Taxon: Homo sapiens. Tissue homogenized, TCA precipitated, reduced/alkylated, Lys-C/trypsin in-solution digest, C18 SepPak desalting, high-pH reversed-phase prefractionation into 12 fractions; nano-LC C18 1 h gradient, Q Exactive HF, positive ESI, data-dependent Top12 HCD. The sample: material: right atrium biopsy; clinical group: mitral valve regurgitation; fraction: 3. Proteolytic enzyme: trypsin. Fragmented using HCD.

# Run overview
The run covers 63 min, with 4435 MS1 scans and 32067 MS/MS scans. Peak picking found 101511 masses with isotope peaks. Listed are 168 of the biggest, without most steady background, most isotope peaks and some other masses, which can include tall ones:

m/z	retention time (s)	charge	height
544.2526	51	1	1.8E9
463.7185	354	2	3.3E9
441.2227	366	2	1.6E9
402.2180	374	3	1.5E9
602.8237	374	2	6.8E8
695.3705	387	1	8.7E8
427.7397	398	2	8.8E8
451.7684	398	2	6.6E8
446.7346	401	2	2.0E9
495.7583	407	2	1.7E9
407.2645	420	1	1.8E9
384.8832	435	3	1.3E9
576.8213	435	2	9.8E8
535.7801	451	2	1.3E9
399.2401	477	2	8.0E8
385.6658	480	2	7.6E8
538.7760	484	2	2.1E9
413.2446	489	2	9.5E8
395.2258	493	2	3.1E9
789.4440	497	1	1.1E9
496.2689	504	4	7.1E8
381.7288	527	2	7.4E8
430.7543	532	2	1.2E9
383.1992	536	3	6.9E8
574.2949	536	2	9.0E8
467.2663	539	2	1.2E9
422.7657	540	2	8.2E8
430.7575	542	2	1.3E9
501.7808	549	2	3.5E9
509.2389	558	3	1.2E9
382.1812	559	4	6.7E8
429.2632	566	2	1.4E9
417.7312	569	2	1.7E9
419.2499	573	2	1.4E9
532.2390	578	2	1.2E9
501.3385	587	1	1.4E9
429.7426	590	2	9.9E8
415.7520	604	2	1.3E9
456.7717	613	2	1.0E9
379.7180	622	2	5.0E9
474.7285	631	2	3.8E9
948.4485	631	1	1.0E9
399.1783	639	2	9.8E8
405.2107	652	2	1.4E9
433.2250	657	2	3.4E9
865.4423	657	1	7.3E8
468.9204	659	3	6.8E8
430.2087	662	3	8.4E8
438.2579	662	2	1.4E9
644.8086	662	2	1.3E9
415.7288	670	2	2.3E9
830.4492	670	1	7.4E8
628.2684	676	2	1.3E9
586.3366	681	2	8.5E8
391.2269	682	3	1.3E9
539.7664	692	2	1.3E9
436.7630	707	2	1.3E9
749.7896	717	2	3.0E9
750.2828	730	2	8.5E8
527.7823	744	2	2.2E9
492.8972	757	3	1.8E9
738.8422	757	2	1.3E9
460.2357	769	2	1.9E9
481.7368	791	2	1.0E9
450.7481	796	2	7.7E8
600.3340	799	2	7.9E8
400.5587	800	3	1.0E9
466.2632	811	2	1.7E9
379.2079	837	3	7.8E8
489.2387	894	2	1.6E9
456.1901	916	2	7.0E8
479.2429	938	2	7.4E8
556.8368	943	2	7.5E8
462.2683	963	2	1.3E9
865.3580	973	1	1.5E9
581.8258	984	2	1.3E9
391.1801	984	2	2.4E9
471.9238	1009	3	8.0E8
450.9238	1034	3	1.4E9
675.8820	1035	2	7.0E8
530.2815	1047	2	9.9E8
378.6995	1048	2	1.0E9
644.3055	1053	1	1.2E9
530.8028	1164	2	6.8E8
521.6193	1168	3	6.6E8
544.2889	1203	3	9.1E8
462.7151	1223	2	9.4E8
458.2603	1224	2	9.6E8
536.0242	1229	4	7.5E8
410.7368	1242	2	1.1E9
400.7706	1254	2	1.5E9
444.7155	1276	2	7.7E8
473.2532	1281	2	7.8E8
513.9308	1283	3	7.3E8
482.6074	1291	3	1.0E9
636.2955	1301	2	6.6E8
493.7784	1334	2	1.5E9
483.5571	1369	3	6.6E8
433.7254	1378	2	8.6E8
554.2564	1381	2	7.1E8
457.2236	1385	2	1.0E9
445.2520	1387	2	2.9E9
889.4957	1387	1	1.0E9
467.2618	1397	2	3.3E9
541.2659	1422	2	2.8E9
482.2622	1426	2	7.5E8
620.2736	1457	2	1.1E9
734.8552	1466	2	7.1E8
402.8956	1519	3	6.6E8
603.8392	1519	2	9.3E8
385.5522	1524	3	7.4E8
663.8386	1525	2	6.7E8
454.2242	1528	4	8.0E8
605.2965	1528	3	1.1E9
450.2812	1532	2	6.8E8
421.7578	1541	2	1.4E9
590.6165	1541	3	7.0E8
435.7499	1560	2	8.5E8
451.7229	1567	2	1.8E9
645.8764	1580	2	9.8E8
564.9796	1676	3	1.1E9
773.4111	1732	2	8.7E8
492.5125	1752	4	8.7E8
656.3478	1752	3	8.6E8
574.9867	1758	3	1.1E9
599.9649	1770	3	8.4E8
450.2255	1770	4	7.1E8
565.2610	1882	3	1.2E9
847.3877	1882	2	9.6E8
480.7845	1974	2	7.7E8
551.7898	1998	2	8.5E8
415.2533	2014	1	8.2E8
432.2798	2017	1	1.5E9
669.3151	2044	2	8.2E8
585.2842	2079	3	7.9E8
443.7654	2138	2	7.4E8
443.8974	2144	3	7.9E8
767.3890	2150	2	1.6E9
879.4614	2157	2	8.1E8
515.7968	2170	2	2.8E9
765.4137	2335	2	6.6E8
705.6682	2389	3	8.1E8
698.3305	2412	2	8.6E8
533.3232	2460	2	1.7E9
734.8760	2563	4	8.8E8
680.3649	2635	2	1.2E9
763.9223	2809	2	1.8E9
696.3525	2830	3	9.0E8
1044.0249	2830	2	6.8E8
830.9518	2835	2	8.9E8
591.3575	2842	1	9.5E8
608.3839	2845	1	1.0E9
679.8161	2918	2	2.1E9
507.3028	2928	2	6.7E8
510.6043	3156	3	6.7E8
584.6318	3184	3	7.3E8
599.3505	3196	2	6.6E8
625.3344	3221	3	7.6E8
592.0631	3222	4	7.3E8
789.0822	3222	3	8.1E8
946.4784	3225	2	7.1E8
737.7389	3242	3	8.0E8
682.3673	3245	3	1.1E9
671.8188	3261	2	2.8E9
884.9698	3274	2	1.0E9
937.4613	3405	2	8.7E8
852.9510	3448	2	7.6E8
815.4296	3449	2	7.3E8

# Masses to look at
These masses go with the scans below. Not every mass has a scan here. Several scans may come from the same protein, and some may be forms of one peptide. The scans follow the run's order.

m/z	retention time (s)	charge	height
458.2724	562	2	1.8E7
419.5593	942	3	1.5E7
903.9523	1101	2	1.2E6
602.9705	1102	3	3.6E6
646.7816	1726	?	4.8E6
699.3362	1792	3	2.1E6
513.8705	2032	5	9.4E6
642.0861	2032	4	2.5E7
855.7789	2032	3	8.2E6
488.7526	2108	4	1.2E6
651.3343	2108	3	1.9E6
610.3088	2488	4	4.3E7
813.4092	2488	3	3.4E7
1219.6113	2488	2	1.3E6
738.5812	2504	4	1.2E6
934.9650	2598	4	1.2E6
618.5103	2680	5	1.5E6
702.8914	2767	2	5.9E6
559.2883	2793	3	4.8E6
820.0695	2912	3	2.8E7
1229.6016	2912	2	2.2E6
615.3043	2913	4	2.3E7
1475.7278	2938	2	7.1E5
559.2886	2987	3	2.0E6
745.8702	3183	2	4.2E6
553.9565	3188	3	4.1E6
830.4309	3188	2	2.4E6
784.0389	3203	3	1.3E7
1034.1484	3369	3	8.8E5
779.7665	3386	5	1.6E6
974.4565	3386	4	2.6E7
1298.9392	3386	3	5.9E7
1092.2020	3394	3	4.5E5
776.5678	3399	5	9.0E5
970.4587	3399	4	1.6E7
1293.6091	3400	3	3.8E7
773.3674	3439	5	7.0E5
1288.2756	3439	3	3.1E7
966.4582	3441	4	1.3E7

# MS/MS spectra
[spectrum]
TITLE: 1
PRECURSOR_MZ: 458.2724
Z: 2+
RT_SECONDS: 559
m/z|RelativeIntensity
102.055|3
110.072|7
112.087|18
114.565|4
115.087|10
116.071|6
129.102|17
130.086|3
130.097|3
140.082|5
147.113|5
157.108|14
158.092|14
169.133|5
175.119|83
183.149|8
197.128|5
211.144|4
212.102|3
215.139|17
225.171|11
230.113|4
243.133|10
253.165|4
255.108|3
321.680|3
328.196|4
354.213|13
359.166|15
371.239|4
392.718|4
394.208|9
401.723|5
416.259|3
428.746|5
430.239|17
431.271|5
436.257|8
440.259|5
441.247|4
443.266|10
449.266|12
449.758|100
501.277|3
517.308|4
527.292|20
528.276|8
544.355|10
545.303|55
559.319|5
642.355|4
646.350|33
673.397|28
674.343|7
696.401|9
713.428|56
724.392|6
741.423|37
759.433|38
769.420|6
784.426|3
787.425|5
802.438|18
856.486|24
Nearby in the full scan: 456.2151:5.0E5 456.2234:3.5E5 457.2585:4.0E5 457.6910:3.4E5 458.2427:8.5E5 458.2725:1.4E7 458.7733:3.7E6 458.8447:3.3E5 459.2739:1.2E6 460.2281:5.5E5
Peptide: RLSTSPVR
Match confidence: very strong
Not ruled out: none
Peak labels: 112.087 -> imm. R-17 | 157.108 -> y1-18 | 158.092 -> y1-17 | 169.133 -> int PV-28 | 175.119 -> y1 | 197.128 -> int PV | 253.165 -> b2-17 | 321.680 -> b6^2 | 354.213 -> y3-17 | 371.239 -> y3 | 440.259 -> b4-18 | 441.247 -> b4-17 | 449.266 -> p-18^2 | 449.758 -> p-17^2 | 517.308 -> a5 | 527.292 -> b5-18 | 528.276 -> b5-17 | 545.303 -> b5 | 559.319 -> y5 | 642.355 -> b6 | 646.350 -> y6 | 713.428 -> a7 | 724.392 -> b7-17 | 741.423 -> b7 | 759.433 -> y7

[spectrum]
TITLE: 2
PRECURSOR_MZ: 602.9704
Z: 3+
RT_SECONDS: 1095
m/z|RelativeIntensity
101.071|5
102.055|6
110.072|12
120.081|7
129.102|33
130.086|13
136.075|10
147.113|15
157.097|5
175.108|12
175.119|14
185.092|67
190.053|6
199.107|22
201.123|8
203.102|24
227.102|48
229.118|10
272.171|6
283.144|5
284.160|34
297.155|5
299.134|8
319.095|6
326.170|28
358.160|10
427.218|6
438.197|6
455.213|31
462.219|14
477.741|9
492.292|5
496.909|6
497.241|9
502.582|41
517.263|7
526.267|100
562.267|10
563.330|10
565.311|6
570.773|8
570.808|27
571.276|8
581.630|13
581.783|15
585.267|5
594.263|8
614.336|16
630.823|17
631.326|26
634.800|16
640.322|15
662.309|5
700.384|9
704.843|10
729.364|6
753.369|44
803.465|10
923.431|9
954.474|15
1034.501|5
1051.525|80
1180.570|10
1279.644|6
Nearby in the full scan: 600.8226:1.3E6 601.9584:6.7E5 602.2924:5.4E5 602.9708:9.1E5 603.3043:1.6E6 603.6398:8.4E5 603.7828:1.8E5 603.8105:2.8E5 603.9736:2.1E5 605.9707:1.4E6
Peptide: TTVPEVEPPQDSHSRK
Match confidence: very strong
Not ruled out: none
Peak labels: 101.071 -> imm. Q | 102.055 -> imm. E | 110.072 -> imm. H | 129.102 -> y1-18 | 130.086 -> y1-17 | 147.113 -> y1 | 175.108 -> a2 | 185.092 -> b2-18 | 199.107 -> int PE-28 | 201.123 -> int TV | 203.102 -> b2 | 227.102 -> int PE | 229.118 -> int EV | 284.160 -> b3-18 | 326.170 -> int VPE | 358.160 -> int EVE | 427.218 -> int TVPE | 438.197 -> int PPQD | 455.213 -> int PEVE | 477.741 -> y8^2 | 502.582 -> y13^3 | 517.263 -> y9-18^2 | 526.267 -> y9^2 | 581.783 -> y10-18^2 | 614.336 -> y5 | 640.322 -> y11^2 | 704.843 -> y12^2 | 729.364 -> y6 | 753.369 -> y13^2 | 954.474 -> y8 | 1034.501 -> y9-17 | 1051.525 -> y9 | 1180.570 -> y10 | 1279.644 -> y11

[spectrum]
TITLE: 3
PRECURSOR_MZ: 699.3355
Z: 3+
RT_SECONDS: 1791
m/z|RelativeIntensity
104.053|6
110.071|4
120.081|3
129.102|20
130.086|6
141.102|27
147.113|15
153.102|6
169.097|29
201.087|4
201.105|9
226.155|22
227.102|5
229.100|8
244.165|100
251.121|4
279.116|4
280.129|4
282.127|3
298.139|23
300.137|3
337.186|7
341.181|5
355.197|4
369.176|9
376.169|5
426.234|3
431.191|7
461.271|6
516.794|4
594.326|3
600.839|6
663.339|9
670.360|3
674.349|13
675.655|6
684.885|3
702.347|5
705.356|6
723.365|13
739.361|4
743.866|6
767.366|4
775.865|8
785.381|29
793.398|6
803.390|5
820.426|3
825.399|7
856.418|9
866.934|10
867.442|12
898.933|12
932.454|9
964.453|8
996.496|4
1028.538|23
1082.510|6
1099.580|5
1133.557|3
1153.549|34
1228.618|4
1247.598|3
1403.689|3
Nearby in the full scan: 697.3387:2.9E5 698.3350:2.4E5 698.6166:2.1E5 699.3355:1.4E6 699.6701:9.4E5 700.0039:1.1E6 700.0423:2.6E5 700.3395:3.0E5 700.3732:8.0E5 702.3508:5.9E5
Peptide: APMFVM(ox)GVNHEKYDNSLK
Match confidence: very strong
Not ruled out: none
Peak labels: 104.053 -> imm. M | 110.071 -> imm. H | 120.081 -> imm. F | 129.102 -> y1-18 | 130.086 -> y1-17 | 141.102 -> a2 | 147.113 -> y1 | 169.097 -> b2 | 282.127 -> b3-18 | 300.137 -> b3 | 376.169 -> int PMF | 461.271 -> y4 | 675.655 -> y17^3 | 702.347 -> y12^2 | 739.361 -> y6 | 743.866 -> y13-64^2 | 775.865 -> y13^2 | 793.398 -> y14-64^2 | 825.399 -> y14^2 | 866.934 -> y15-64^2 | 867.442 -> y15-64^2 iso1 | 898.933 -> y15^2 | 932.454 -> y16-64^2 | 964.453 -> y16^2 | 996.496 -> y8 | 1133.557 -> y9 | 1247.598 -> y10 | 1403.689 -> y12

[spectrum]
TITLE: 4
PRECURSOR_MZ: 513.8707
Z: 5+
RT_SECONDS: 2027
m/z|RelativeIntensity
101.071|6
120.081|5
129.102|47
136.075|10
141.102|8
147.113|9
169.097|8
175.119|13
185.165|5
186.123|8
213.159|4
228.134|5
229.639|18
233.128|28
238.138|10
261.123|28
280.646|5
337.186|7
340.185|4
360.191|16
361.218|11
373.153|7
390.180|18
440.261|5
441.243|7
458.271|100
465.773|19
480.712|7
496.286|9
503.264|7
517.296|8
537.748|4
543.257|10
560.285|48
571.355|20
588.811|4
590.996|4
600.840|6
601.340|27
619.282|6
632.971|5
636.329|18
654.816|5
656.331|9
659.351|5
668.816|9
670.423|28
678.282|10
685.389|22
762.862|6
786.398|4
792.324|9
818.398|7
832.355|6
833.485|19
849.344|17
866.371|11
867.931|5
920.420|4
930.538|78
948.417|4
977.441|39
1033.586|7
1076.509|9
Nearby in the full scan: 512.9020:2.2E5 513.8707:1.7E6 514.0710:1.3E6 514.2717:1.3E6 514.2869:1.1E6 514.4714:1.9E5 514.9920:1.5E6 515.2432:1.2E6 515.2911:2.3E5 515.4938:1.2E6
Peptide: KM(ox)NLGVGAYRDDNGKPYVLPSVR
Match confidence: very strong
Not ruled out: none
Peak labels: 136.075 -> imm. Y | 175.119 -> y1 | 185.165 -> int VL-28 | 186.123 -> int GK | 213.159 -> int VL | 228.134 -> int NL | 229.639 -> y4^2 | 233.128 -> int PY-28 | 261.123 -> int PY | 280.646 -> b5^2 | 360.191 -> int PYV | 361.218 -> y3 | 373.153 -> b3-17 | 390.180 -> b3 | 440.261 -> y4-18 | 441.243 -> y4-17 | 458.271 -> y4 | 465.773 -> y8^2 | 496.286 -> b5-64 | 503.264 -> b4 | 543.257 -> b5-17 | 560.285 -> b5 | 571.355 -> y5 | 636.329 -> y17^3 | 659.351 -> b6 | 668.816 -> b12^2 | 670.423 -> y6 | 818.398 -> b15^2 | 833.485 -> y7 | 930.538 -> y8

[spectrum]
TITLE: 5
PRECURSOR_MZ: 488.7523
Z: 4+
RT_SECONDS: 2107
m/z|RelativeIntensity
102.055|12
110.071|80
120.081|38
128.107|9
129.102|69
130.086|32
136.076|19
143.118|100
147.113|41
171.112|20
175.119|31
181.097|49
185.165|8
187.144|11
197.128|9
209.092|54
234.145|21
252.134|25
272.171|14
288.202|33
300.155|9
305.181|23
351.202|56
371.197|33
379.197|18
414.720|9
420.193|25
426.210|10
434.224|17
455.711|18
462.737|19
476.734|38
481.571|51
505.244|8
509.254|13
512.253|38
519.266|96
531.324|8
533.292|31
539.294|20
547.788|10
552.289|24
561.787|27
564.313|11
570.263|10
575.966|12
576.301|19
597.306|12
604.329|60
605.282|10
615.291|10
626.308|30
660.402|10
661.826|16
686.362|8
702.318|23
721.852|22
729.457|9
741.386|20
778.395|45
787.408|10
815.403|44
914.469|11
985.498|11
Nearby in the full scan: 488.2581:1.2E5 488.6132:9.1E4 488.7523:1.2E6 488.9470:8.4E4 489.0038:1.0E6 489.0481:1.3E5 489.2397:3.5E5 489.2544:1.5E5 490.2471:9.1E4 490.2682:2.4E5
Peptide: EPAVIGRPDFEHAVEASK
Match confidence: very strong
Not ruled out: none
Peak labels: 102.055 -> a1 | 110.071 -> imm. H | 120.081 -> imm. F | 129.102 -> y1-18 | 130.086 -> y1-17 | 143.118 -> int AV-28 | 147.113 -> y1 | 171.112 -> int AV | 209.092 -> b2-18 | 234.145 -> y2 | 300.155 -> int AVE | 305.181 -> y3 | 371.197 -> y7^2 | 379.197 -> b4-18 | 426.210 -> int GRPD | 434.224 -> y4 | 481.571 -> y13^3 | 509.254 -> y9^2 | 519.266 -> y14^3 | 533.292 -> y5 | 552.289 -> y15^3 | 575.966 -> y16^3 | 576.301 -> y16^3 iso1 | 597.306 -> b11-18^2 | 604.329 -> y6 | 615.291 -> y11^2 | 721.852 -> y13^2 | 741.386 -> y7 | 778.395 -> y14^2 | 815.403 -> b15-18^2

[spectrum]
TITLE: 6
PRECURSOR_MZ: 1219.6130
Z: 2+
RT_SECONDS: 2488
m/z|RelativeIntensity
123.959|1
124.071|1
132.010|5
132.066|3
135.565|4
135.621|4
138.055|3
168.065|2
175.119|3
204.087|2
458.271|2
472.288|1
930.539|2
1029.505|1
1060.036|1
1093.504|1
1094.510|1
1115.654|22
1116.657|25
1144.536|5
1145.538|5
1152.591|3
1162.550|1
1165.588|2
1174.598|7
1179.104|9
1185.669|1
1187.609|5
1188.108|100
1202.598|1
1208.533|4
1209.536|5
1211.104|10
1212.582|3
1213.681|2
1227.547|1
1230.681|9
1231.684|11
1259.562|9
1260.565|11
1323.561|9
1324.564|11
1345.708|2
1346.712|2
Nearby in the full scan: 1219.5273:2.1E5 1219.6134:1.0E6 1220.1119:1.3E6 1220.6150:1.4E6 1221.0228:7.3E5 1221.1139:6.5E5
Compared with scan 4, the neutral mass is about 127.11 Da lighter. Recurring here: that scan's y1, y4 and y8.
Peptide: M(ox)NLGVGAYRDDN(deam)GKPYVLPSVR
Match confidence: strong
Not ruled out: none
Peak labels: 175.119 -> y1 | 458.271 -> y4 | 930.539 -> y8 | 1029.505 -> b10-64 | 1093.504 -> b10 | 1094.510 -> b10 iso1 | 1115.654 -> y10 | 1116.657 -> y10 iso1 | 1144.536 -> b11-64 | 1145.538 -> b11-64 iso1 | 1187.609 -> p-64^2 | 1208.533 -> b11 | 1209.536 -> b11 iso1 | 1211.104 -> p-17^2 | 1230.681 -> y11 | 1231.684 -> y11 iso1 | 1259.562 -> b12-64 | 1260.565 -> b12-64 iso1 | 1323.561 -> b12 | 1324.564 -> b12 iso1 | 1345.708 -> y12 | 1346.712 -> y12 iso1

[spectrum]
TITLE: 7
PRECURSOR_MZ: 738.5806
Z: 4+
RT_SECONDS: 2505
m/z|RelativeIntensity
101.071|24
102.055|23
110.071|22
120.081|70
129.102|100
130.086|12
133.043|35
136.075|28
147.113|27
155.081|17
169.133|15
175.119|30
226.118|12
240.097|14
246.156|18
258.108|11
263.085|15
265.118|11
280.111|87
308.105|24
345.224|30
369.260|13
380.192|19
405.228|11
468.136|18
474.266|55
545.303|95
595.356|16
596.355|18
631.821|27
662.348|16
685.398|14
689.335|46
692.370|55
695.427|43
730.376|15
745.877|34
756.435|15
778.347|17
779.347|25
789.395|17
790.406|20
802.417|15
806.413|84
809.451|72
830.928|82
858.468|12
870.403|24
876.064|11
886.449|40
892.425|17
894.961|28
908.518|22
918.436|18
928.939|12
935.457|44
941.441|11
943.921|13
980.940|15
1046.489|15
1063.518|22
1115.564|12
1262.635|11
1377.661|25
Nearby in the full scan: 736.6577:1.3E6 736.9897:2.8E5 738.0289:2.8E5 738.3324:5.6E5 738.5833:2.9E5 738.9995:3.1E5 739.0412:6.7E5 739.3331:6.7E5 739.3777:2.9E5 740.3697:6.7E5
Peptide: C(cam)FC(cam)M(ox)TDDKVDKTLEQQENFAEVAR at M+1
Match confidence: strong
Not ruled out: none
Peak labels: 101.071 -> imm. Q | 102.055 -> imm. E | 120.081 -> imm. F | 133.043 -> a1 | 175.119 -> y1 | 246.156 -> y2 | 280.111 -> a2 | 308.105 -> b2 | 345.224 -> y3 | 468.136 -> b3 | 474.266 -> y4 | 545.303 -> y5 | 692.370 -> y6 | 806.413 -> y7 | 918.436 -> y8-17 | 935.457 -> y8 | 1046.489 -> y9-17 | 1063.518 -> y9

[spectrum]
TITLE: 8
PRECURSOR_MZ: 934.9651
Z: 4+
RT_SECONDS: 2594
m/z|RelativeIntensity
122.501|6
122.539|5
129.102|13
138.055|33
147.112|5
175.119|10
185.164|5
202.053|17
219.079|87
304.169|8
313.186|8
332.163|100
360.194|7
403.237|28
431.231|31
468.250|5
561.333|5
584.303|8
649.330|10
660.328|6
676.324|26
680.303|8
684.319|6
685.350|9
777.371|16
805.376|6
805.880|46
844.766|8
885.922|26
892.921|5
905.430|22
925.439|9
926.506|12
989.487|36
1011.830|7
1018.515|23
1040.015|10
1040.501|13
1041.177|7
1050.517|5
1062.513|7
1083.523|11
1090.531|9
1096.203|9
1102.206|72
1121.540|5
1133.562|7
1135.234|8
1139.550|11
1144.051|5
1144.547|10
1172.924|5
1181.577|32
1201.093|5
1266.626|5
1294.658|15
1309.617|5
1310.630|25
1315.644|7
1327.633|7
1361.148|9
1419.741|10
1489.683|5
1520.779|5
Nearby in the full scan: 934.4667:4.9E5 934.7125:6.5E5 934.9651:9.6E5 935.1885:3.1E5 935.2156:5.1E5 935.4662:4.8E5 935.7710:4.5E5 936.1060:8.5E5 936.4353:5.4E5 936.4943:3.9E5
Peptide: AM(ox)IVPSSPSKTPEEVSTPAEEEKLYLQTPTSSER at M+2
Match confidence: very strong
Not ruled out: none
Peak labels: 175.119 -> y1 | 219.079 -> b2 | 304.169 -> a3 | 313.186 -> int PSK | 332.163 -> b3 | 360.194 -> int M(ox)IV | 403.237 -> a4 | 431.231 -> b4 | 584.303 -> int PSSPSK | 676.324 -> y6 | 684.319 -> int PAEEEK | 777.371 -> y7 | 905.430 -> y8 | 989.487 -> y17^2 | 1011.830 -> y27^3 | 1018.515 -> y9 | 1040.015 -> y18^2 | 1083.523 -> y19^2 | 1102.206 -> y30^3 | 1135.234 -> y31^3 | 1172.924 -> y32^3 | 1181.577 -> y10 | 1294.658 -> y11 | 1310.630 -> y23^2 | 1361.148 -> y24^2

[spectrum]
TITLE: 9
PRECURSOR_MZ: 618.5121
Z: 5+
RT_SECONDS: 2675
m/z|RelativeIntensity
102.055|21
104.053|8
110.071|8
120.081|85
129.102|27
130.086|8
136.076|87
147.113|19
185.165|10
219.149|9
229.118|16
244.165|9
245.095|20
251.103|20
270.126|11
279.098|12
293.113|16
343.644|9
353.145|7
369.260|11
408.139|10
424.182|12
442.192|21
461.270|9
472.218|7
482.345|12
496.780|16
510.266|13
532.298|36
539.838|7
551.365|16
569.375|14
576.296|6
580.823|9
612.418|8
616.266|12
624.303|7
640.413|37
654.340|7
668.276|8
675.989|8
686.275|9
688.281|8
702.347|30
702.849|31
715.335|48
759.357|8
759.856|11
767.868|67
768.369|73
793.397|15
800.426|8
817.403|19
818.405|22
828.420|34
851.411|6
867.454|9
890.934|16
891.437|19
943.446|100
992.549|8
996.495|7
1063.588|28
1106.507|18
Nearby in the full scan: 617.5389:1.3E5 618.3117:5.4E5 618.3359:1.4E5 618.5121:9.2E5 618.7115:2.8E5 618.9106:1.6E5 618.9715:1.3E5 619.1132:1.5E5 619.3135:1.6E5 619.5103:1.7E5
Peptide: none found

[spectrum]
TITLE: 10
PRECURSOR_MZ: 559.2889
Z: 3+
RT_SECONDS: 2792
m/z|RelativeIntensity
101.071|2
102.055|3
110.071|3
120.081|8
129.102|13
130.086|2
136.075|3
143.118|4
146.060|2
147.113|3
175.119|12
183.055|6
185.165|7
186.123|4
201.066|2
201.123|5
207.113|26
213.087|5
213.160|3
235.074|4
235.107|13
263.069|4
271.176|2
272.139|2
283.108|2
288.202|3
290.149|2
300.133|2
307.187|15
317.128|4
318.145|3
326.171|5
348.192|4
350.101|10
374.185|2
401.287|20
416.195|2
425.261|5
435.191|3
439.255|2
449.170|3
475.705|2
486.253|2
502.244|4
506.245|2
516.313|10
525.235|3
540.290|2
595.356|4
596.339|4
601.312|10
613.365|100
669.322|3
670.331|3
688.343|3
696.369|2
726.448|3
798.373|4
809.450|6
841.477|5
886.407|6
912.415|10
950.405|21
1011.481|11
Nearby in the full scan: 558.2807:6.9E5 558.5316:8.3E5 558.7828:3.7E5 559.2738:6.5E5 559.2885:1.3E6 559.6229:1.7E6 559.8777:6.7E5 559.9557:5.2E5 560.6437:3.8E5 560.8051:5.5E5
Peptide: GKGMQVSM(ox)DIPDILR
Match confidence: very strong
Not ruled out: none
Peak labels: 101.071 -> imm. Q | 175.119 -> y1 | 186.123 -> b2 | 213.087 -> int PD | 235.074 -> int SM(ox) | 263.069 -> int M(ox)D | 271.176 -> y2-17 | 288.202 -> y2 | 307.187 -> y5^2 | 317.128 -> int GMQ | 326.171 -> int DIP | 350.101 -> int SM(ox)D | 374.185 -> b4 | 401.287 -> y3 | 416.195 -> int GMQV | 439.255 -> int IPDI | 449.170 -> int VSM(ox)D | 475.705 -> b9^2 | 502.244 -> b5 | 516.313 -> y4 | 595.356 -> y5-18 | 596.339 -> y5-17 | 601.312 -> b6 | 613.365 -> y5 | 670.331 -> b7-18 | 688.343 -> b7 | 726.448 -> y6 | 841.477 -> y7 | 886.407 -> b9-64 | 950.405 -> b9

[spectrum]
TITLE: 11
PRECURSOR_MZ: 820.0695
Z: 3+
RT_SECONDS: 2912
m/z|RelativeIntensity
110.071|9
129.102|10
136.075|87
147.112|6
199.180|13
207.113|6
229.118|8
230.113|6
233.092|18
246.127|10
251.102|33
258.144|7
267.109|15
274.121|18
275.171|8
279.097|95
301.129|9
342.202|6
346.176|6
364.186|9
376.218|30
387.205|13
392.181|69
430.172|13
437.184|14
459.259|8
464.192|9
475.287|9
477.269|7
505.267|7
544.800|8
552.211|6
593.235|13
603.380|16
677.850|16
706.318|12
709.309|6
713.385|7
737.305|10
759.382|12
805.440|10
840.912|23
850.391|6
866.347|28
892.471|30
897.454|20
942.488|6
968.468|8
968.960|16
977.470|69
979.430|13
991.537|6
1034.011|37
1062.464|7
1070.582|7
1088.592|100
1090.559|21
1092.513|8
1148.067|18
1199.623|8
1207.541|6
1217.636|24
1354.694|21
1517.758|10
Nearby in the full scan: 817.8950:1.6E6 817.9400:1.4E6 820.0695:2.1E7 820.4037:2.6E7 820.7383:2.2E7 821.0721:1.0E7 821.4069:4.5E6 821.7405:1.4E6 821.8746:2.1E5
Peptide: YDLLC(cam)LYYHEPVSSDKVTQK
Match confidence: very strong
Not ruled out: none
Peak labels: 110.071 -> imm. H | 129.102 -> y1-18 | 136.075 -> imm. Y | 147.112 -> y1 | 229.118 -> int DL | 230.113 -> int TQ | 246.127 -> int LC(cam)-28 | 251.102 -> a2 | 258.144 -> y2-17 | 267.109 -> int HE | 274.121 -> int LC(cam) | 275.171 -> y2 | 279.097 -> b2 | 301.129 -> int YH | 342.202 -> int DLL | 364.186 -> a3 | 376.218 -> y3 | 387.205 -> int LLC(cam) | 392.181 -> b3 | 430.172 -> int YHE | 437.184 -> int C(cam)LY | 464.192 -> int YYH | 475.287 -> y4 | 477.269 -> a4 | 505.267 -> b4 | 544.800 -> y10^2 | 593.235 -> int YYHE | 603.380 -> y5 | 677.850 -> y12^2 | 759.382 -> y13^2 | 805.440 -> y7 | 840.912 -> y14^2 | 892.471 -> y8 | 897.454 -> y15^2 | 968.468 -> y16-18^2 | 968.960 -> y16-17^2 | 977.470 -> y16^2 | 991.537 -> y9 | 1034.011 -> y17^2 | 1070.582 -> y10-18 | 1088.592 -> y10 | 1090.559 -> y18^2 | 1092.513 -> b18^2 | 1148.067 -> y19^2 | 1199.623 -> y11-18 | 1217.636 -> y11 | 1354.694 -> y12 | 1517.758 -> y13

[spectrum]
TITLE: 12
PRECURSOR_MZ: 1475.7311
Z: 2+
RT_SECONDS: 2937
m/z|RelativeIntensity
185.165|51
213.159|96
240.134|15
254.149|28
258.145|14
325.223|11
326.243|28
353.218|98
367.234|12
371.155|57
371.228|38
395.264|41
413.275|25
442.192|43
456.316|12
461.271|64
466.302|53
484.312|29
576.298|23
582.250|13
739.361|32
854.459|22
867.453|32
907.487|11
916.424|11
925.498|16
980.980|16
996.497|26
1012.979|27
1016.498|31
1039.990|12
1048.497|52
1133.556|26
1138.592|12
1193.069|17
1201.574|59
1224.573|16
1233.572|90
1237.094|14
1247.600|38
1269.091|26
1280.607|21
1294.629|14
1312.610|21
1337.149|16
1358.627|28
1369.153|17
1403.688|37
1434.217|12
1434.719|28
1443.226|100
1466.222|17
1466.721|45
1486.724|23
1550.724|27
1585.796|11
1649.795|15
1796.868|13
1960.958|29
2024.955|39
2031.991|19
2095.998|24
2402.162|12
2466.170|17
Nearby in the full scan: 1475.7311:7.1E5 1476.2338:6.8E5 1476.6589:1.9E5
Peptide: VIISAPSADAPMFVM(ox)GVNHEKYDNSLK at M+1
Match confidence: very strong
Not ruled out: none
Peak labels: 185.165 -> a2 | 213.159 -> b2 | 240.134 -> int EK-18 | 258.145 -> int EK | 326.243 -> b3 | 371.155 -> int PSAD | 395.264 -> b4-18 | 413.275 -> b4 | 442.192 -> int PSADA | 456.316 -> a5 | 461.271 -> y4 | 466.302 -> b5-18 | 484.312 -> b5 | 576.298 -> y5 | 739.361 -> y6 | 854.459 -> b9 | 867.453 -> y7 | 907.487 -> b10-18 | 925.498 -> b10 | 980.980 -> y17-64^2 | 996.497 -> y8 | 1012.979 -> y17^2 | 1016.498 -> y18-64^2 | 1039.990 -> y18-17^2 | 1048.497 -> y18^2 | 1133.556 -> y9 | 1201.574 -> y22-64^2 | 1224.573 -> y22-18^2 | 1233.572 -> y22^2 | 1237.094 -> y23-64^2 | 1247.600 -> y10 | 1269.091 -> y23^2 | 1280.607 -> y24-64^2 | 1312.610 -> y24^2 | 1337.149 -> y25-64^2 | 1369.153 -> y25^2 | 1403.688 -> y12 | 1443.226 -> p-64^2 | 1466.222 -> p-18^2 | 1466.721 -> p-17^2 | 1486.724 -> y13-64 | 1550.724 -> y13 | 1585.796 -> y14-64 | 1649.795 -> y14 | 1796.868 -> y15 | 1960.958 -> y17-64 | 2024.955 -> y17 | 2031.991 -> y18-64 | 2095.998 -> y18

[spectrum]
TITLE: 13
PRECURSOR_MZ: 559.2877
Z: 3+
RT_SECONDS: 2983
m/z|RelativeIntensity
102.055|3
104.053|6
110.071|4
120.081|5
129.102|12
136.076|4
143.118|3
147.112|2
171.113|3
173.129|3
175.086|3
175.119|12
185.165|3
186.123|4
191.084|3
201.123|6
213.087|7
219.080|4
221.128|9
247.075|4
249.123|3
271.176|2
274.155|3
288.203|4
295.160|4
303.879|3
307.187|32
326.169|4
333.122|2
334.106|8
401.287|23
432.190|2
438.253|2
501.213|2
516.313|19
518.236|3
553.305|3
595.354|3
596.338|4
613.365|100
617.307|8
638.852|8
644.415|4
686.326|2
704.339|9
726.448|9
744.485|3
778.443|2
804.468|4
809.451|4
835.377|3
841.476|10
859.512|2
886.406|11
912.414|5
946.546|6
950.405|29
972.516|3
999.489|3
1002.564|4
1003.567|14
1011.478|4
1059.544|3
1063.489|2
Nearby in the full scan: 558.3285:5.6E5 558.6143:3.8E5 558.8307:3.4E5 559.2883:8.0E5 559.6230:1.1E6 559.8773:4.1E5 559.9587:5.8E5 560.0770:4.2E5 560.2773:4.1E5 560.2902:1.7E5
The same precursor as scan 10, but 3 min later. A modification may sit on another residue here, which would move the fragments between the two sites. Recurring here: that scan's y1, y2, y3, y4, y5, y5^2, y6 and y7.
Peptide: GKGM(ox)QVSMDIPDILR
Match confidence: very strong
Not ruled out: none
Peak labels: 104.053 -> imm. M | 175.119 -> y1 | 186.123 -> b2 | 191.084 -> int SM-28 | 213.087 -> int PD | 219.080 -> int SM | 247.075 -> int MD | 271.176 -> y2-17 | 288.203 -> y2 | 307.187 -> y5^2 | 326.169 -> int DIP | 333.122 -> int GM(ox)Q | 334.106 -> int SMD | 401.287 -> y3 | 432.190 -> int GM(ox)QV | 501.213 -> b5-17 | 516.313 -> y4 | 518.236 -> b5 | 553.305 -> b6-64 | 595.354 -> y5-18 | 596.338 -> y5-17 | 613.365 -> y5 | 617.307 -> b6 | 686.326 -> b7-18 | 704.339 -> b7 | 726.448 -> y6 | 835.377 -> b8 | 841.476 -> y7 | 886.406 -> b9-64 | 950.405 -> b9 | 972.516 -> y8 | 999.489 -> b10-64 | 1059.544 -> y9 | 1063.489 -> b10

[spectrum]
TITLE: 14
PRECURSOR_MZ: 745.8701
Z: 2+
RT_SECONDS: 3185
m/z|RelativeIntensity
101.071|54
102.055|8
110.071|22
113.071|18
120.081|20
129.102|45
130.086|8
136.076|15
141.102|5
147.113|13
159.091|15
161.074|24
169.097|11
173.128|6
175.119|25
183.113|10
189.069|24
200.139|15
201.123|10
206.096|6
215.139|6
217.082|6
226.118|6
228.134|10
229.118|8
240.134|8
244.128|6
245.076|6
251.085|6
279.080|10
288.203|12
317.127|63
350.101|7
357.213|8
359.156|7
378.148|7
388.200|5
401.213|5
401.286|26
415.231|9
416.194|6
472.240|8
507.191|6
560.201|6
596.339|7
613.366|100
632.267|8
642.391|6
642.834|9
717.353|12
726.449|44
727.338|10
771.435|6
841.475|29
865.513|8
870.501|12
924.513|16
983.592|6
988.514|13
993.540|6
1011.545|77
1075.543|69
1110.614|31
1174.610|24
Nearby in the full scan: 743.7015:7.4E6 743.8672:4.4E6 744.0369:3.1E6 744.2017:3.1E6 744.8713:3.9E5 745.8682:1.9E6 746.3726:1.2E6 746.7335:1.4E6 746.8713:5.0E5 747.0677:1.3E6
Relative to scan 13, the neutral mass is about 185.12 Da lighter. The peaks in common include scan 13's y1, y2, y3, y5, y6 and y7.
Peptide: GMQVSM(ox)DIPDILR
Match confidence: very strong
Not ruled out: none
Peak labels: 101.071 -> imm. Q | 161.074 -> a2 | 175.119 -> y1 | 189.069 -> b2 | 200.139 -> int QV-28 | 201.123 -> int DI-28 | 228.134 -> int QV | 229.118 -> int DI | 288.203 -> y2 | 317.127 -> b3 | 350.101 -> int SM(ox)D | 388.200 -> a4 | 401.286 -> y3 | 416.194 -> b4 | 596.339 -> y5-17 | 613.366 -> y5 | 642.834 -> y11-18^2 | 717.353 -> y12^2 | 726.449 -> y6 | 841.475 -> y7 | 924.513 -> y8-64 | 988.514 -> y8 | 1011.545 -> y9-64 | 1075.543 -> y9 | 1110.614 -> y10-64 | 1174.610 -> y10

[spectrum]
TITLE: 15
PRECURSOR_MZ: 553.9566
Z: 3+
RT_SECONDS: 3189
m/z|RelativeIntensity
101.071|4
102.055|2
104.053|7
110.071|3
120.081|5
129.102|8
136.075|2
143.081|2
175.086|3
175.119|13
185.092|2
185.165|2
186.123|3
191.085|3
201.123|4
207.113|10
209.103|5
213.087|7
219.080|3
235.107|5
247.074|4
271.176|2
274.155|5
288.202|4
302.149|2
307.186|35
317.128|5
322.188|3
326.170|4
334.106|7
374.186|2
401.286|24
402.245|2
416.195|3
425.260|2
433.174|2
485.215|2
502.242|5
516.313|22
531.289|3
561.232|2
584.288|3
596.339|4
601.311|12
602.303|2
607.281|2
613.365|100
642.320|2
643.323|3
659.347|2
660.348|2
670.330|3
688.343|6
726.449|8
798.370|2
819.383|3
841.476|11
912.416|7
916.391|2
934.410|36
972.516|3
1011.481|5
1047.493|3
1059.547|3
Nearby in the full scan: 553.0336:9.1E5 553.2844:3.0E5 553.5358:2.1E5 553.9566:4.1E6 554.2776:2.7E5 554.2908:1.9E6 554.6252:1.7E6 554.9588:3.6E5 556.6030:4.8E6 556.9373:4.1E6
Relative to scan 13, this peptide measures about 15.99 Da lighter. The peaks in common include that scan's y3, y4, y5, y5^2, y6, y7, y8 and y9. Shifted by that mass: scan 13's b5 to 502.242, b6 to 601.311, b7 to 688.343, b8 to 819.383, b9 to 934.410.
Peptide: GKGMQVSMDIPDILR
Match confidence: very strong
Not ruled out: none
Peak labels: 101.071 -> imm. Q | 104.053 -> imm. M | 175.119 -> y1 | 185.092 -> int PD-28 | 186.123 -> b2 | 191.085 -> int SM-28 | 213.087 -> int PD | 219.080 -> int SM | 247.074 -> int MD | 271.176 -> y2-17 | 288.202 -> y2 | 307.186 -> y5^2 | 317.128 -> int GMQ | 326.170 -> int DIP | 334.106 -> int SMD | 374.186 -> b4 | 401.286 -> y3 | 416.195 -> int GMQV | 433.174 -> int VSMD | 485.215 -> b5-17 | 502.242 -> b5 | 516.313 -> y4 | 584.288 -> b6-17 | 596.339 -> y5-17 | 601.311 -> b6 | 613.365 -> y5 | 660.348 -> a7 | 670.330 -> b7-18 | 688.343 -> b7 | 726.449 -> y6 | 819.383 -> b8 | 841.476 -> y7 | 916.391 -> b9-18 | 934.410 -> b9 | 972.516 -> y8 | 1047.493 -> b10 | 1059.547 -> y9
Likely co-fragmented peptide: AHLVFDFHQAVDGLQEVQR [z=4] - 209.103 -> b2 | 322.188 -> b3 | 402.245 -> y3 | 531.289 -> y4 | 659.347 -> y5

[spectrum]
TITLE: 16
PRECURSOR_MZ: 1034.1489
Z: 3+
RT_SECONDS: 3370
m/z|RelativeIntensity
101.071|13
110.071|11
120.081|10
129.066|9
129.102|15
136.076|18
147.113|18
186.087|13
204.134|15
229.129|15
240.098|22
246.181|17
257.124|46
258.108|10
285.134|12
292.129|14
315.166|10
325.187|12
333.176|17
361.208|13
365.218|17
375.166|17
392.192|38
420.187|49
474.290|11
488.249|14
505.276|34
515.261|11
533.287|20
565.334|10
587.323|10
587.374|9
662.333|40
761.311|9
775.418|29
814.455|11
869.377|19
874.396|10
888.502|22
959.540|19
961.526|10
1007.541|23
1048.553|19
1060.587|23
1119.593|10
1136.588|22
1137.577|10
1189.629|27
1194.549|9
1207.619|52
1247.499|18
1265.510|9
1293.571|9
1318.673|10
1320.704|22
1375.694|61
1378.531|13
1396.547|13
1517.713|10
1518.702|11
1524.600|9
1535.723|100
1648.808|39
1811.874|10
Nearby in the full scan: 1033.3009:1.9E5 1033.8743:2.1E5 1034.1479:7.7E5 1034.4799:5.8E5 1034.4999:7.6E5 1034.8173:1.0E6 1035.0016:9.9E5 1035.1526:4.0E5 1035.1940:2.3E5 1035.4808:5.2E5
Peptide: EQEM(ox)TEMRDVMQQQLAEYQELLDVK
Match confidence: moderate
Not ruled out: EQEMTEM(ox)RDVMQQQLAEYQELLDVK [very weak]
Peak labels for the leading candidate: 101.071 -> imm. Q | 129.102 -> y1-18 | 136.076 -> imm. Y | 147.113 -> y1 | 240.098 -> b2-18 | 246.181 -> y2 | 258.108 -> b2 | 361.208 -> y3 | 474.290 -> y4 | 587.374 -> y5 | 1007.541 -> y8 | 1136.588 -> y9 | 1207.619 -> y10 | 1247.499 -> b10-18 | 1265.510 -> b10 | 1320.704 -> y11 | 1378.531 -> b11-18 | 1396.547 -> b11 | 1524.600 -> b12

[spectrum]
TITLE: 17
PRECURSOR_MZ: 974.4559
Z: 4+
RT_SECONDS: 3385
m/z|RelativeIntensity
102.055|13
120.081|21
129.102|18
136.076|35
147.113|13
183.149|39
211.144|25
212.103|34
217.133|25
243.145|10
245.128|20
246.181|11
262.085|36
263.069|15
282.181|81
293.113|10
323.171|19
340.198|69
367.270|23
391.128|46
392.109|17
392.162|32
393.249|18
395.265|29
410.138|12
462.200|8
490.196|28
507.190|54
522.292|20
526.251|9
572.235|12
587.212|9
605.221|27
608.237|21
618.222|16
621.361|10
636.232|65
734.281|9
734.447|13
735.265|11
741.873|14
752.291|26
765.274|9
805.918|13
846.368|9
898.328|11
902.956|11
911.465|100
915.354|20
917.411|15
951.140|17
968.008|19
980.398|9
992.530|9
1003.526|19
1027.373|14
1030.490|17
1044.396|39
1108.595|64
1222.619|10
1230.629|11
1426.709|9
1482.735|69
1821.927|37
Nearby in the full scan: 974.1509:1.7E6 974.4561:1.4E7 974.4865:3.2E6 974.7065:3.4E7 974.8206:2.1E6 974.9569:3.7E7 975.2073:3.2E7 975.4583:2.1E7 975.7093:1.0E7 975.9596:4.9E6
Peptide: M(ox)NEVDFYEPFM(ox)DEPIAIPNKPYTEEELVEFVK
Match confidence: very strong
Not ruled out: none
Peak labels: 102.055 -> imm. E | 120.081 -> imm. F | 129.102 -> y1-18 | 136.076 -> imm. Y | 147.113 -> y1 | 183.149 -> int PI-28 | 211.144 -> int PI | 212.103 -> int PN | 217.133 -> int PF-28 | 243.145 -> int NK | 245.128 -> int PF | 246.181 -> y2 | 262.085 -> b2 | 263.069 -> int M(ox)D | 282.181 -> int PIA | 293.113 -> int YE | 340.198 -> int PNK | 391.128 -> b3 | 392.109 -> int M(ox)DE | 392.162 -> int PFM(ox) | 393.249 -> y3 | 395.265 -> int PIAI | 410.138 -> int FM(ox)D | 462.200 -> a4 | 490.196 -> b4 | 507.190 -> int PFM(ox)D | 522.292 -> y4 | 587.212 -> b5-18 | 605.221 -> b5 | 621.361 -> y5 | 636.232 -> int PFM(ox)DE | 734.281 -> b6-18 | 734.447 -> y6 | 735.265 -> b6-17 | 741.873 -> y12^2 | 752.291 -> b6 | 805.918 -> y13^2 | 898.328 -> b7-17 | 902.956 -> y15-17^2 | 911.465 -> y15^2 | 915.354 -> b7 | 951.140 -> y24^3 | 968.008 -> y16^2 | 980.398 -> b8-64 | 992.530 -> y8 | 1003.526 -> y17^2 | 1027.373 -> b8-17 | 1044.396 -> b8 | 1108.595 -> y19^2 | 1222.619 -> y10 | 1230.629 -> y21^2 | 1482.735 -> y12 | 1821.927 -> y15

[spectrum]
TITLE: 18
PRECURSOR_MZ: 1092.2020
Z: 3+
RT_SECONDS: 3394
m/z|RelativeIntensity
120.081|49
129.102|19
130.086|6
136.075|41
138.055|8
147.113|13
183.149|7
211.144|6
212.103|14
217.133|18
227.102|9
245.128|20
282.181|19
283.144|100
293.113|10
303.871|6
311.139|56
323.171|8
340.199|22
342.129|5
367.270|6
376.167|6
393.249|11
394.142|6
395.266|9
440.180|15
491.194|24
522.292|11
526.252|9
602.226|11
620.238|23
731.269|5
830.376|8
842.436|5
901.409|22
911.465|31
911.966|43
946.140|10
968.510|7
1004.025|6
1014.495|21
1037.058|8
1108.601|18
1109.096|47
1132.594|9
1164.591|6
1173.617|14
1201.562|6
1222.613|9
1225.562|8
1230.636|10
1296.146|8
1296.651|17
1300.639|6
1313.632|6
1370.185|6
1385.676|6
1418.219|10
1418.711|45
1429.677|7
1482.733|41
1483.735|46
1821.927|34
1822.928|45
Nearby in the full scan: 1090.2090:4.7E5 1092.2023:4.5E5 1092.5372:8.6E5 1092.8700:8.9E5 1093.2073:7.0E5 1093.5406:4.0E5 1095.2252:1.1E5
Relative to scan 17, this peptide measures about 620.21 Da lighter. The peaks in common include that scan's y3, y4, y10, y12, y15, y15^2, y19^2 and y21^2.
Peptide: FYEPFMDEPIAIPNKPYTEEELVEFVK
Match confidence: strong
Not ruled out: none
Peak labels: 120.081 -> imm. F | 129.102 -> y1-18 | 130.086 -> y1-17 | 136.075 -> imm. Y | 147.113 -> y1 | 183.149 -> int PI-28 | 211.144 -> int PI | 212.103 -> int PN | 217.133 -> int PF-28 | 227.102 -> int EP | 245.128 -> int PF | 282.181 -> int PIA | 283.144 -> a2 | 293.113 -> int YE | 311.139 -> b2 | 340.199 -> int PNK | 342.129 -> int DEP | 376.167 -> int PFM | 393.249 -> y3 | 394.142 -> int FMD | 395.266 -> int PIAI | 440.180 -> b3 | 491.194 -> int PFMD | 522.292 -> y4 | 620.238 -> int PFMDE | 911.465 -> y15^2 | 911.966 -> y15^2 iso1 | 1108.601 -> y19^2 | 1109.096 -> y19^2 iso1 | 1164.591 -> y20-17^2 | 1222.613 -> y10 | 1230.636 -> y21^2 | 1296.146 -> y22^2 | 1296.651 -> y22^2 iso1 | 1385.676 -> y11 | 1418.219 -> y24^2 | 1482.733 -> y12 | 1483.735 -> y12 iso1 | 1821.927 -> y15 | 1822.928 -> y15 iso1

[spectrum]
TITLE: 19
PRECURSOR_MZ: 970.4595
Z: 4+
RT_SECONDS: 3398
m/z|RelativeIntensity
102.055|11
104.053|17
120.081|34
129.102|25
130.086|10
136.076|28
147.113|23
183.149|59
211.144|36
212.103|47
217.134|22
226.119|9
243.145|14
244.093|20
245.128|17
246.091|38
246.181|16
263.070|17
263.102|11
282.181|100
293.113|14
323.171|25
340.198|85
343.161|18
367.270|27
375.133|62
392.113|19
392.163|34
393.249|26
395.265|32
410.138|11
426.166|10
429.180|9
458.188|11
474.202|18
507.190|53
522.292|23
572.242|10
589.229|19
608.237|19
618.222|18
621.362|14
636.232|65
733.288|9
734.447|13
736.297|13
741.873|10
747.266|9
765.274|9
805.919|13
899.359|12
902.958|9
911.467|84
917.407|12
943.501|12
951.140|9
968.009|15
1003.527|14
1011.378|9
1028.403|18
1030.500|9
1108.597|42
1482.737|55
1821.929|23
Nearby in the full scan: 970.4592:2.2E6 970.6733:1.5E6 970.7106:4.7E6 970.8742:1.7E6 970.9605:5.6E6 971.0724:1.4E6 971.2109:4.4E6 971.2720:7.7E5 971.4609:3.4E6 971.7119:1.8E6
Against scan 17, the neutral mass is about 15.99 Da lighter. Recurring here: scan 17's y12^2, y13^2, y15, y15^2, y16^2, y17^2, y19^2 and y24^3. Shifted by that mass: that scan's b3 to 375.133, b4 to 474.202, b5 to 589.229, b6 to 736.297, b7 to 899.359.
Peptide: MNEVDFYEPFM(ox)DEPIAIPNKPYTEEELVEFVK
Match confidence: very strong
Not ruled out: none
Peak labels: 102.055 -> imm. E | 104.053 -> imm. M | 120.081 -> imm. F | 129.102 -> y1-18 | 130.086 -> y1-17 | 136.076 -> imm. Y | 147.113 -> y1 | 183.149 -> int PI-28 | 211.144 -> int PI | 212.103 -> int PN | 217.134 -> int PF-28 | 243.145 -> int NK | 244.093 -> int NE | 245.128 -> int PF | 246.091 -> b2 | 246.181 -> y2 | 263.070 -> int M(ox)D | 263.102 -> int DF | 282.181 -> int PIA | 293.113 -> int YE | 340.198 -> int PNK | 343.161 -> int NEV | 375.133 -> b3 | 392.113 -> int M(ox)DE | 392.163 -> int PFM(ox) | 393.249 -> y3 | 395.265 -> int PIAI | 410.138 -> int FM(ox)D | 426.166 -> int DFY | 458.188 -> int NEVD | 474.202 -> b4 | 507.190 -> int PFM(ox)D | 522.292 -> y4 | 589.229 -> b5 | 621.362 -> y5 | 636.232 -> int PFM(ox)DE | 733.288 -> int PFM(ox)DEP | 734.447 -> y6 | 736.297 -> b6 | 741.873 -> y12^2 | 805.919 -> y13^2 | 899.359 -> b7 | 902.958 -> y15-17^2 | 911.467 -> y15^2 | 951.140 -> y24^3 | 968.009 -> y16^2 | 1003.527 -> y17^2 | 1011.378 -> b8-17 | 1028.403 -> b8 | 1108.597 -> y19^2 | 1482.737 -> y12 | 1821.929 -> y15

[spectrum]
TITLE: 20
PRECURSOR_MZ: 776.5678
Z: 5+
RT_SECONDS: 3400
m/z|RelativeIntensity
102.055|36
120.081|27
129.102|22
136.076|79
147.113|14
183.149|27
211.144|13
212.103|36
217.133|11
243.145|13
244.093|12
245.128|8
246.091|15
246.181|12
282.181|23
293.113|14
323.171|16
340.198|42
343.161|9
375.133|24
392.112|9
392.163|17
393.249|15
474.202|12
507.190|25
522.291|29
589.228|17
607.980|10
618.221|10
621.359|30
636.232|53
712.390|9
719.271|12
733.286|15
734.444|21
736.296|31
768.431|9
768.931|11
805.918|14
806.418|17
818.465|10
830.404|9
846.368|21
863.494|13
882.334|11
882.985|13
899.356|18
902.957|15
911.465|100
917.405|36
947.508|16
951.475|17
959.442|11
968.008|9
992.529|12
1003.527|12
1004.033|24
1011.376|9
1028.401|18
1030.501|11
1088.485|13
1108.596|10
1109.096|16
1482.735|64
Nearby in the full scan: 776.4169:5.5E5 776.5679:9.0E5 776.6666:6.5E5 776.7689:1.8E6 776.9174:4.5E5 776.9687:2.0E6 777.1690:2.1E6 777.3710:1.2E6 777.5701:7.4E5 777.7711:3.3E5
The same neutral mass as scan 19, in a different charge state and at about the same time. Recurring here: that scan's y5, y6, y12, y13^2, y15^2, y16^2, y17^2 and y19^2.
Peptide: MNEVDFYEPFM(ox)DEPIAIPNKPYTEEELVEFVK
Match confidence: very strong
Not ruled out: none
Peak labels: 102.055 -> imm. E | 120.081 -> imm. F | 129.102 -> y1-18 | 136.076 -> imm. Y | 147.113 -> y1 | 183.149 -> int PI-28 | 211.144 -> int PI | 212.103 -> int PN | 217.133 -> int PF-28 | 243.145 -> int NK | 244.093 -> int NE | 245.128 -> int PF | 246.091 -> b2 | 246.181 -> y2 | 282.181 -> int PIA | 293.113 -> int YE | 340.198 -> int PNK | 343.161 -> int NEV | 375.133 -> b3 | 392.112 -> int M(ox)DE | 392.163 -> int PFM(ox) | 393.249 -> y3 | 474.202 -> b4 | 507.190 -> int PFM(ox)D | 522.291 -> y4 | 589.228 -> b5 | 607.980 -> y15^3 | 621.359 -> y5 | 636.232 -> int PFM(ox)DE | 719.271 -> b6-17 | 733.286 -> int PFM(ox)DEP | 734.444 -> y6 | 736.296 -> b6 | 805.918 -> y13^2 | 806.418 -> y13^2 iso1 | 863.494 -> y7 | 882.334 -> b7-17 | 899.356 -> b7 | 902.957 -> y15-17^2 | 911.465 -> y15^2 | 968.008 -> y16^2 | 992.529 -> y8 | 1003.527 -> y17^2 | 1004.033 -> y17^2 iso1 | 1011.376 -> b8-17 | 1028.401 -> b8 | 1108.596 -> y19^2 | 1109.096 -> y19^2 iso1 | 1482.735 -> y12

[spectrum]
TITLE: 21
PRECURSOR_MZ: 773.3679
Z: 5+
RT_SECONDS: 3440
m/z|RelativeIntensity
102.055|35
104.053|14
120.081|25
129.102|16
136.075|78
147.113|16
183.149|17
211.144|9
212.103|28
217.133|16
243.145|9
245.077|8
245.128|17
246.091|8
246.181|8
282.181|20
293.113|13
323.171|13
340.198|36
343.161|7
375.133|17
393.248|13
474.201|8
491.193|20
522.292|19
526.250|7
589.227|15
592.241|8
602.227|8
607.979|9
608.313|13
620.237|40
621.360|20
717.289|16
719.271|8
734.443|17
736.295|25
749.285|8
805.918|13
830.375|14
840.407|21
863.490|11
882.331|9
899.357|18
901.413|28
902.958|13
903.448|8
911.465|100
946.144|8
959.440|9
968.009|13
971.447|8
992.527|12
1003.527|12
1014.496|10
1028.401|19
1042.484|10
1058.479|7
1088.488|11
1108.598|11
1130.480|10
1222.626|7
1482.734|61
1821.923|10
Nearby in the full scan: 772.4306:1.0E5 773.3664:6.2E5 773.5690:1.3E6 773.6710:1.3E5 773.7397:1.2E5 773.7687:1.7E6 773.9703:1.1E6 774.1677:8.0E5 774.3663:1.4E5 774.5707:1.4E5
Against scan 20, this peptide measures about 16.00 Da lighter. The peaks in common include scan 20's y8, y12, y13^2, y15^2, y15^3, y16^2, y17^2 and y19^2.
Peptide: MNEVDFYEPFMDEPIAIPNKPYTEEELVEFVK
Match confidence: very strong
Not ruled out: none
Peak labels: 102.055 -> imm. E | 104.053 -> imm. M | 120.081 -> imm. F | 129.102 -> y1-18 | 136.075 -> imm. Y | 147.113 -> y1 | 183.149 -> int PI-28 | 211.144 -> int PI | 212.103 -> int PN | 217.133 -> int PF-28 | 243.145 -> int NK | 245.077 -> int DE | 245.128 -> int PF | 246.091 -> b2 | 246.181 -> y2 | 282.181 -> int PIA | 293.113 -> int YE | 340.198 -> int PNK | 343.161 -> int NEV | 375.133 -> b3 | 393.248 -> y3 | 474.201 -> b4 | 491.193 -> int PFMD | 522.292 -> y4 | 589.227 -> b5 | 607.979 -> y15^3 | 608.313 -> y15^3 iso1 | 620.237 -> int PFMDE | 621.360 -> y5 | 717.289 -> int PFMDEP | 719.271 -> b6-17 | 734.443 -> y6 | 736.295 -> b6 | 805.918 -> y13^2 | 863.490 -> y7 | 882.331 -> b7-17 | 899.357 -> b7 | 902.958 -> y15-17^2 | 911.465 -> y15^2 | 968.009 -> y16^2 | 992.527 -> y8 | 1003.527 -> y17^2 | 1028.401 -> b8 | 1108.598 -> y19^2 | 1222.626 -> y10 | 1482.734 -> y12 | 1821.923 -> y15

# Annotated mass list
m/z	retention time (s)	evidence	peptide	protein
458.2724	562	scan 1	RLSTSPVR	EPB41L3
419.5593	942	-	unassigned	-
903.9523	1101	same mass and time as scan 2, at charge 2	TTVPEVEPPQDSHSRK	PRPH
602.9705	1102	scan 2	TTVPEVEPPQDSHSRK	PRPH
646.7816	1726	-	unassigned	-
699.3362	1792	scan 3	APMFVM(ox)GVNHEKYDNSLK	GAPDH
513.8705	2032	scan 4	KM(ox)NLGVGAYRDDNGKPYVLPSVR	GOT2
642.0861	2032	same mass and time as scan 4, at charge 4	KM(ox)NLGVGAYRDDNGKPYVLPSVR	GOT2
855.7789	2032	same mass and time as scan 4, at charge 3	KM(ox)NLGVGAYRDDNGKPYVLPSVR	GOT2
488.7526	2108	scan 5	EPAVIGRPDFEHAVEASK	NEBL
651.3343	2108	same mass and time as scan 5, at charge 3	EPAVIGRPDFEHAVEASK	NEBL
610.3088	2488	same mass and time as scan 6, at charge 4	M(ox)NLGVGAYRDDN(deam)GKPYVLPSVR	GOT2
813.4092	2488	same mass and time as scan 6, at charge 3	M(ox)NLGVGAYRDDN(deam)GKPYVLPSVR	GOT2
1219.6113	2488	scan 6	M(ox)NLGVGAYRDDN(deam)GKPYVLPSVR	GOT2
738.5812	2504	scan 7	C(cam)FC(cam)M(ox)TDDKVDKTLEQQENFAEVAR at M+1	ANK2
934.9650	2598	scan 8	AM(ox)IVPSSPSKTPEEVSTPAEEEKLYLQTPTSSER at M+2	ANK2
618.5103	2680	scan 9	unassigned	-
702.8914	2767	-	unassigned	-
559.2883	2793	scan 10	GKGMQVSM(ox)DIPDILR	NEBL
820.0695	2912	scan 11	YDLLC(cam)LYYHEPVSSDKVTQK	CASQ2
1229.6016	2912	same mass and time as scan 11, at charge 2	YDLLC(cam)LYYHEPVSSDKVTQK	CASQ2
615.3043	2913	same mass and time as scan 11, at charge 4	YDLLC(cam)LYYHEPVSSDKVTQK	CASQ2
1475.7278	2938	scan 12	VIISAPSADAPMFVM(ox)GVNHEKYDNSLK at M+1	GAPDH
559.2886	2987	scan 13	GKGM(ox)QVSMDIPDILR	NEBL
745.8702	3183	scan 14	GMQVSM(ox)DIPDILR	NEBL
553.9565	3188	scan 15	GKGMQVSMDIPDILR	NEBL
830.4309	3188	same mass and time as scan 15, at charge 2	GKGMQVSMDIPDILR	NEBL
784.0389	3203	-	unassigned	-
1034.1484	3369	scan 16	EQEM(ox)TEMRDVMQQQLAEYQELLDVK (site uncertain)	LMNB2
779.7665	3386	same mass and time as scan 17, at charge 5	M(ox)NEVDFYEPFM(ox)DEPIAIPNKPYTEEELVEFVK	CASQ2
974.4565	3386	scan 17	M(ox)NEVDFYEPFM(ox)DEPIAIPNKPYTEEELVEFVK	CASQ2
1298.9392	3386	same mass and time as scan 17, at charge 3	M(ox)NEVDFYEPFM(ox)DEPIAIPNKPYTEEELVEFVK	CASQ2
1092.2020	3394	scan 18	FYEPFMDEPIAIPNKPYTEEELVEFVK	CASQ2
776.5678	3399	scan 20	MNEVDFYEPFM(ox)DEPIAIPNKPYTEEELVEFVK	CASQ2
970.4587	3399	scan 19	MNEVDFYEPFM(ox)DEPIAIPNKPYTEEELVEFVK	CASQ2
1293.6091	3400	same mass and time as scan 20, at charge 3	MNEVDFYEPFM(ox)DEPIAIPNKPYTEEELVEFVK	CASQ2
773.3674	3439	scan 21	MNEVDFYEPFMDEPIAIPNKPYTEEELVEFVK	CASQ2
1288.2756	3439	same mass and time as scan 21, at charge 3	MNEVDFYEPFMDEPIAIPNKPYTEEELVEFVK	CASQ2
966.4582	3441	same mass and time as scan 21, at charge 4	MNEVDFYEPFMDEPIAIPNKPYTEEELVEFVK	CASQ2

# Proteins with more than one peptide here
- Scans 3 and 12: 2 peptides of Glyceraldehyde-3-phosphate dehydrogenase (GAPDH, P04406). These scans cover residues 119-145 of its 335 residues.
- Scans 4 and 6: 2 peptides of Aspartate aminotransferase, mitochondrial (GOT2, P00505). These scans cover residues 59-81 of its 430 residues.
- Scans 5, 10, 13, 14 and 15: 3 peptides of Nebulette (NEBL, O76041). These scans cover residues 207-224 and 533-547 of its 1014 residues.
- Scans 7 and 8: 2 peptides of Ankyrin-2 (ANK2, Q01484). These scans cover residues 1346-1369 and 3787-3820 of its 3957 residues.
- Scans 11, 17, 18, 19, 20 and 21: 3 peptides of Calsequestrin-2 (CASQ2, O14958). These scans cover residues 49-68 and 211-242 of its 399 residues.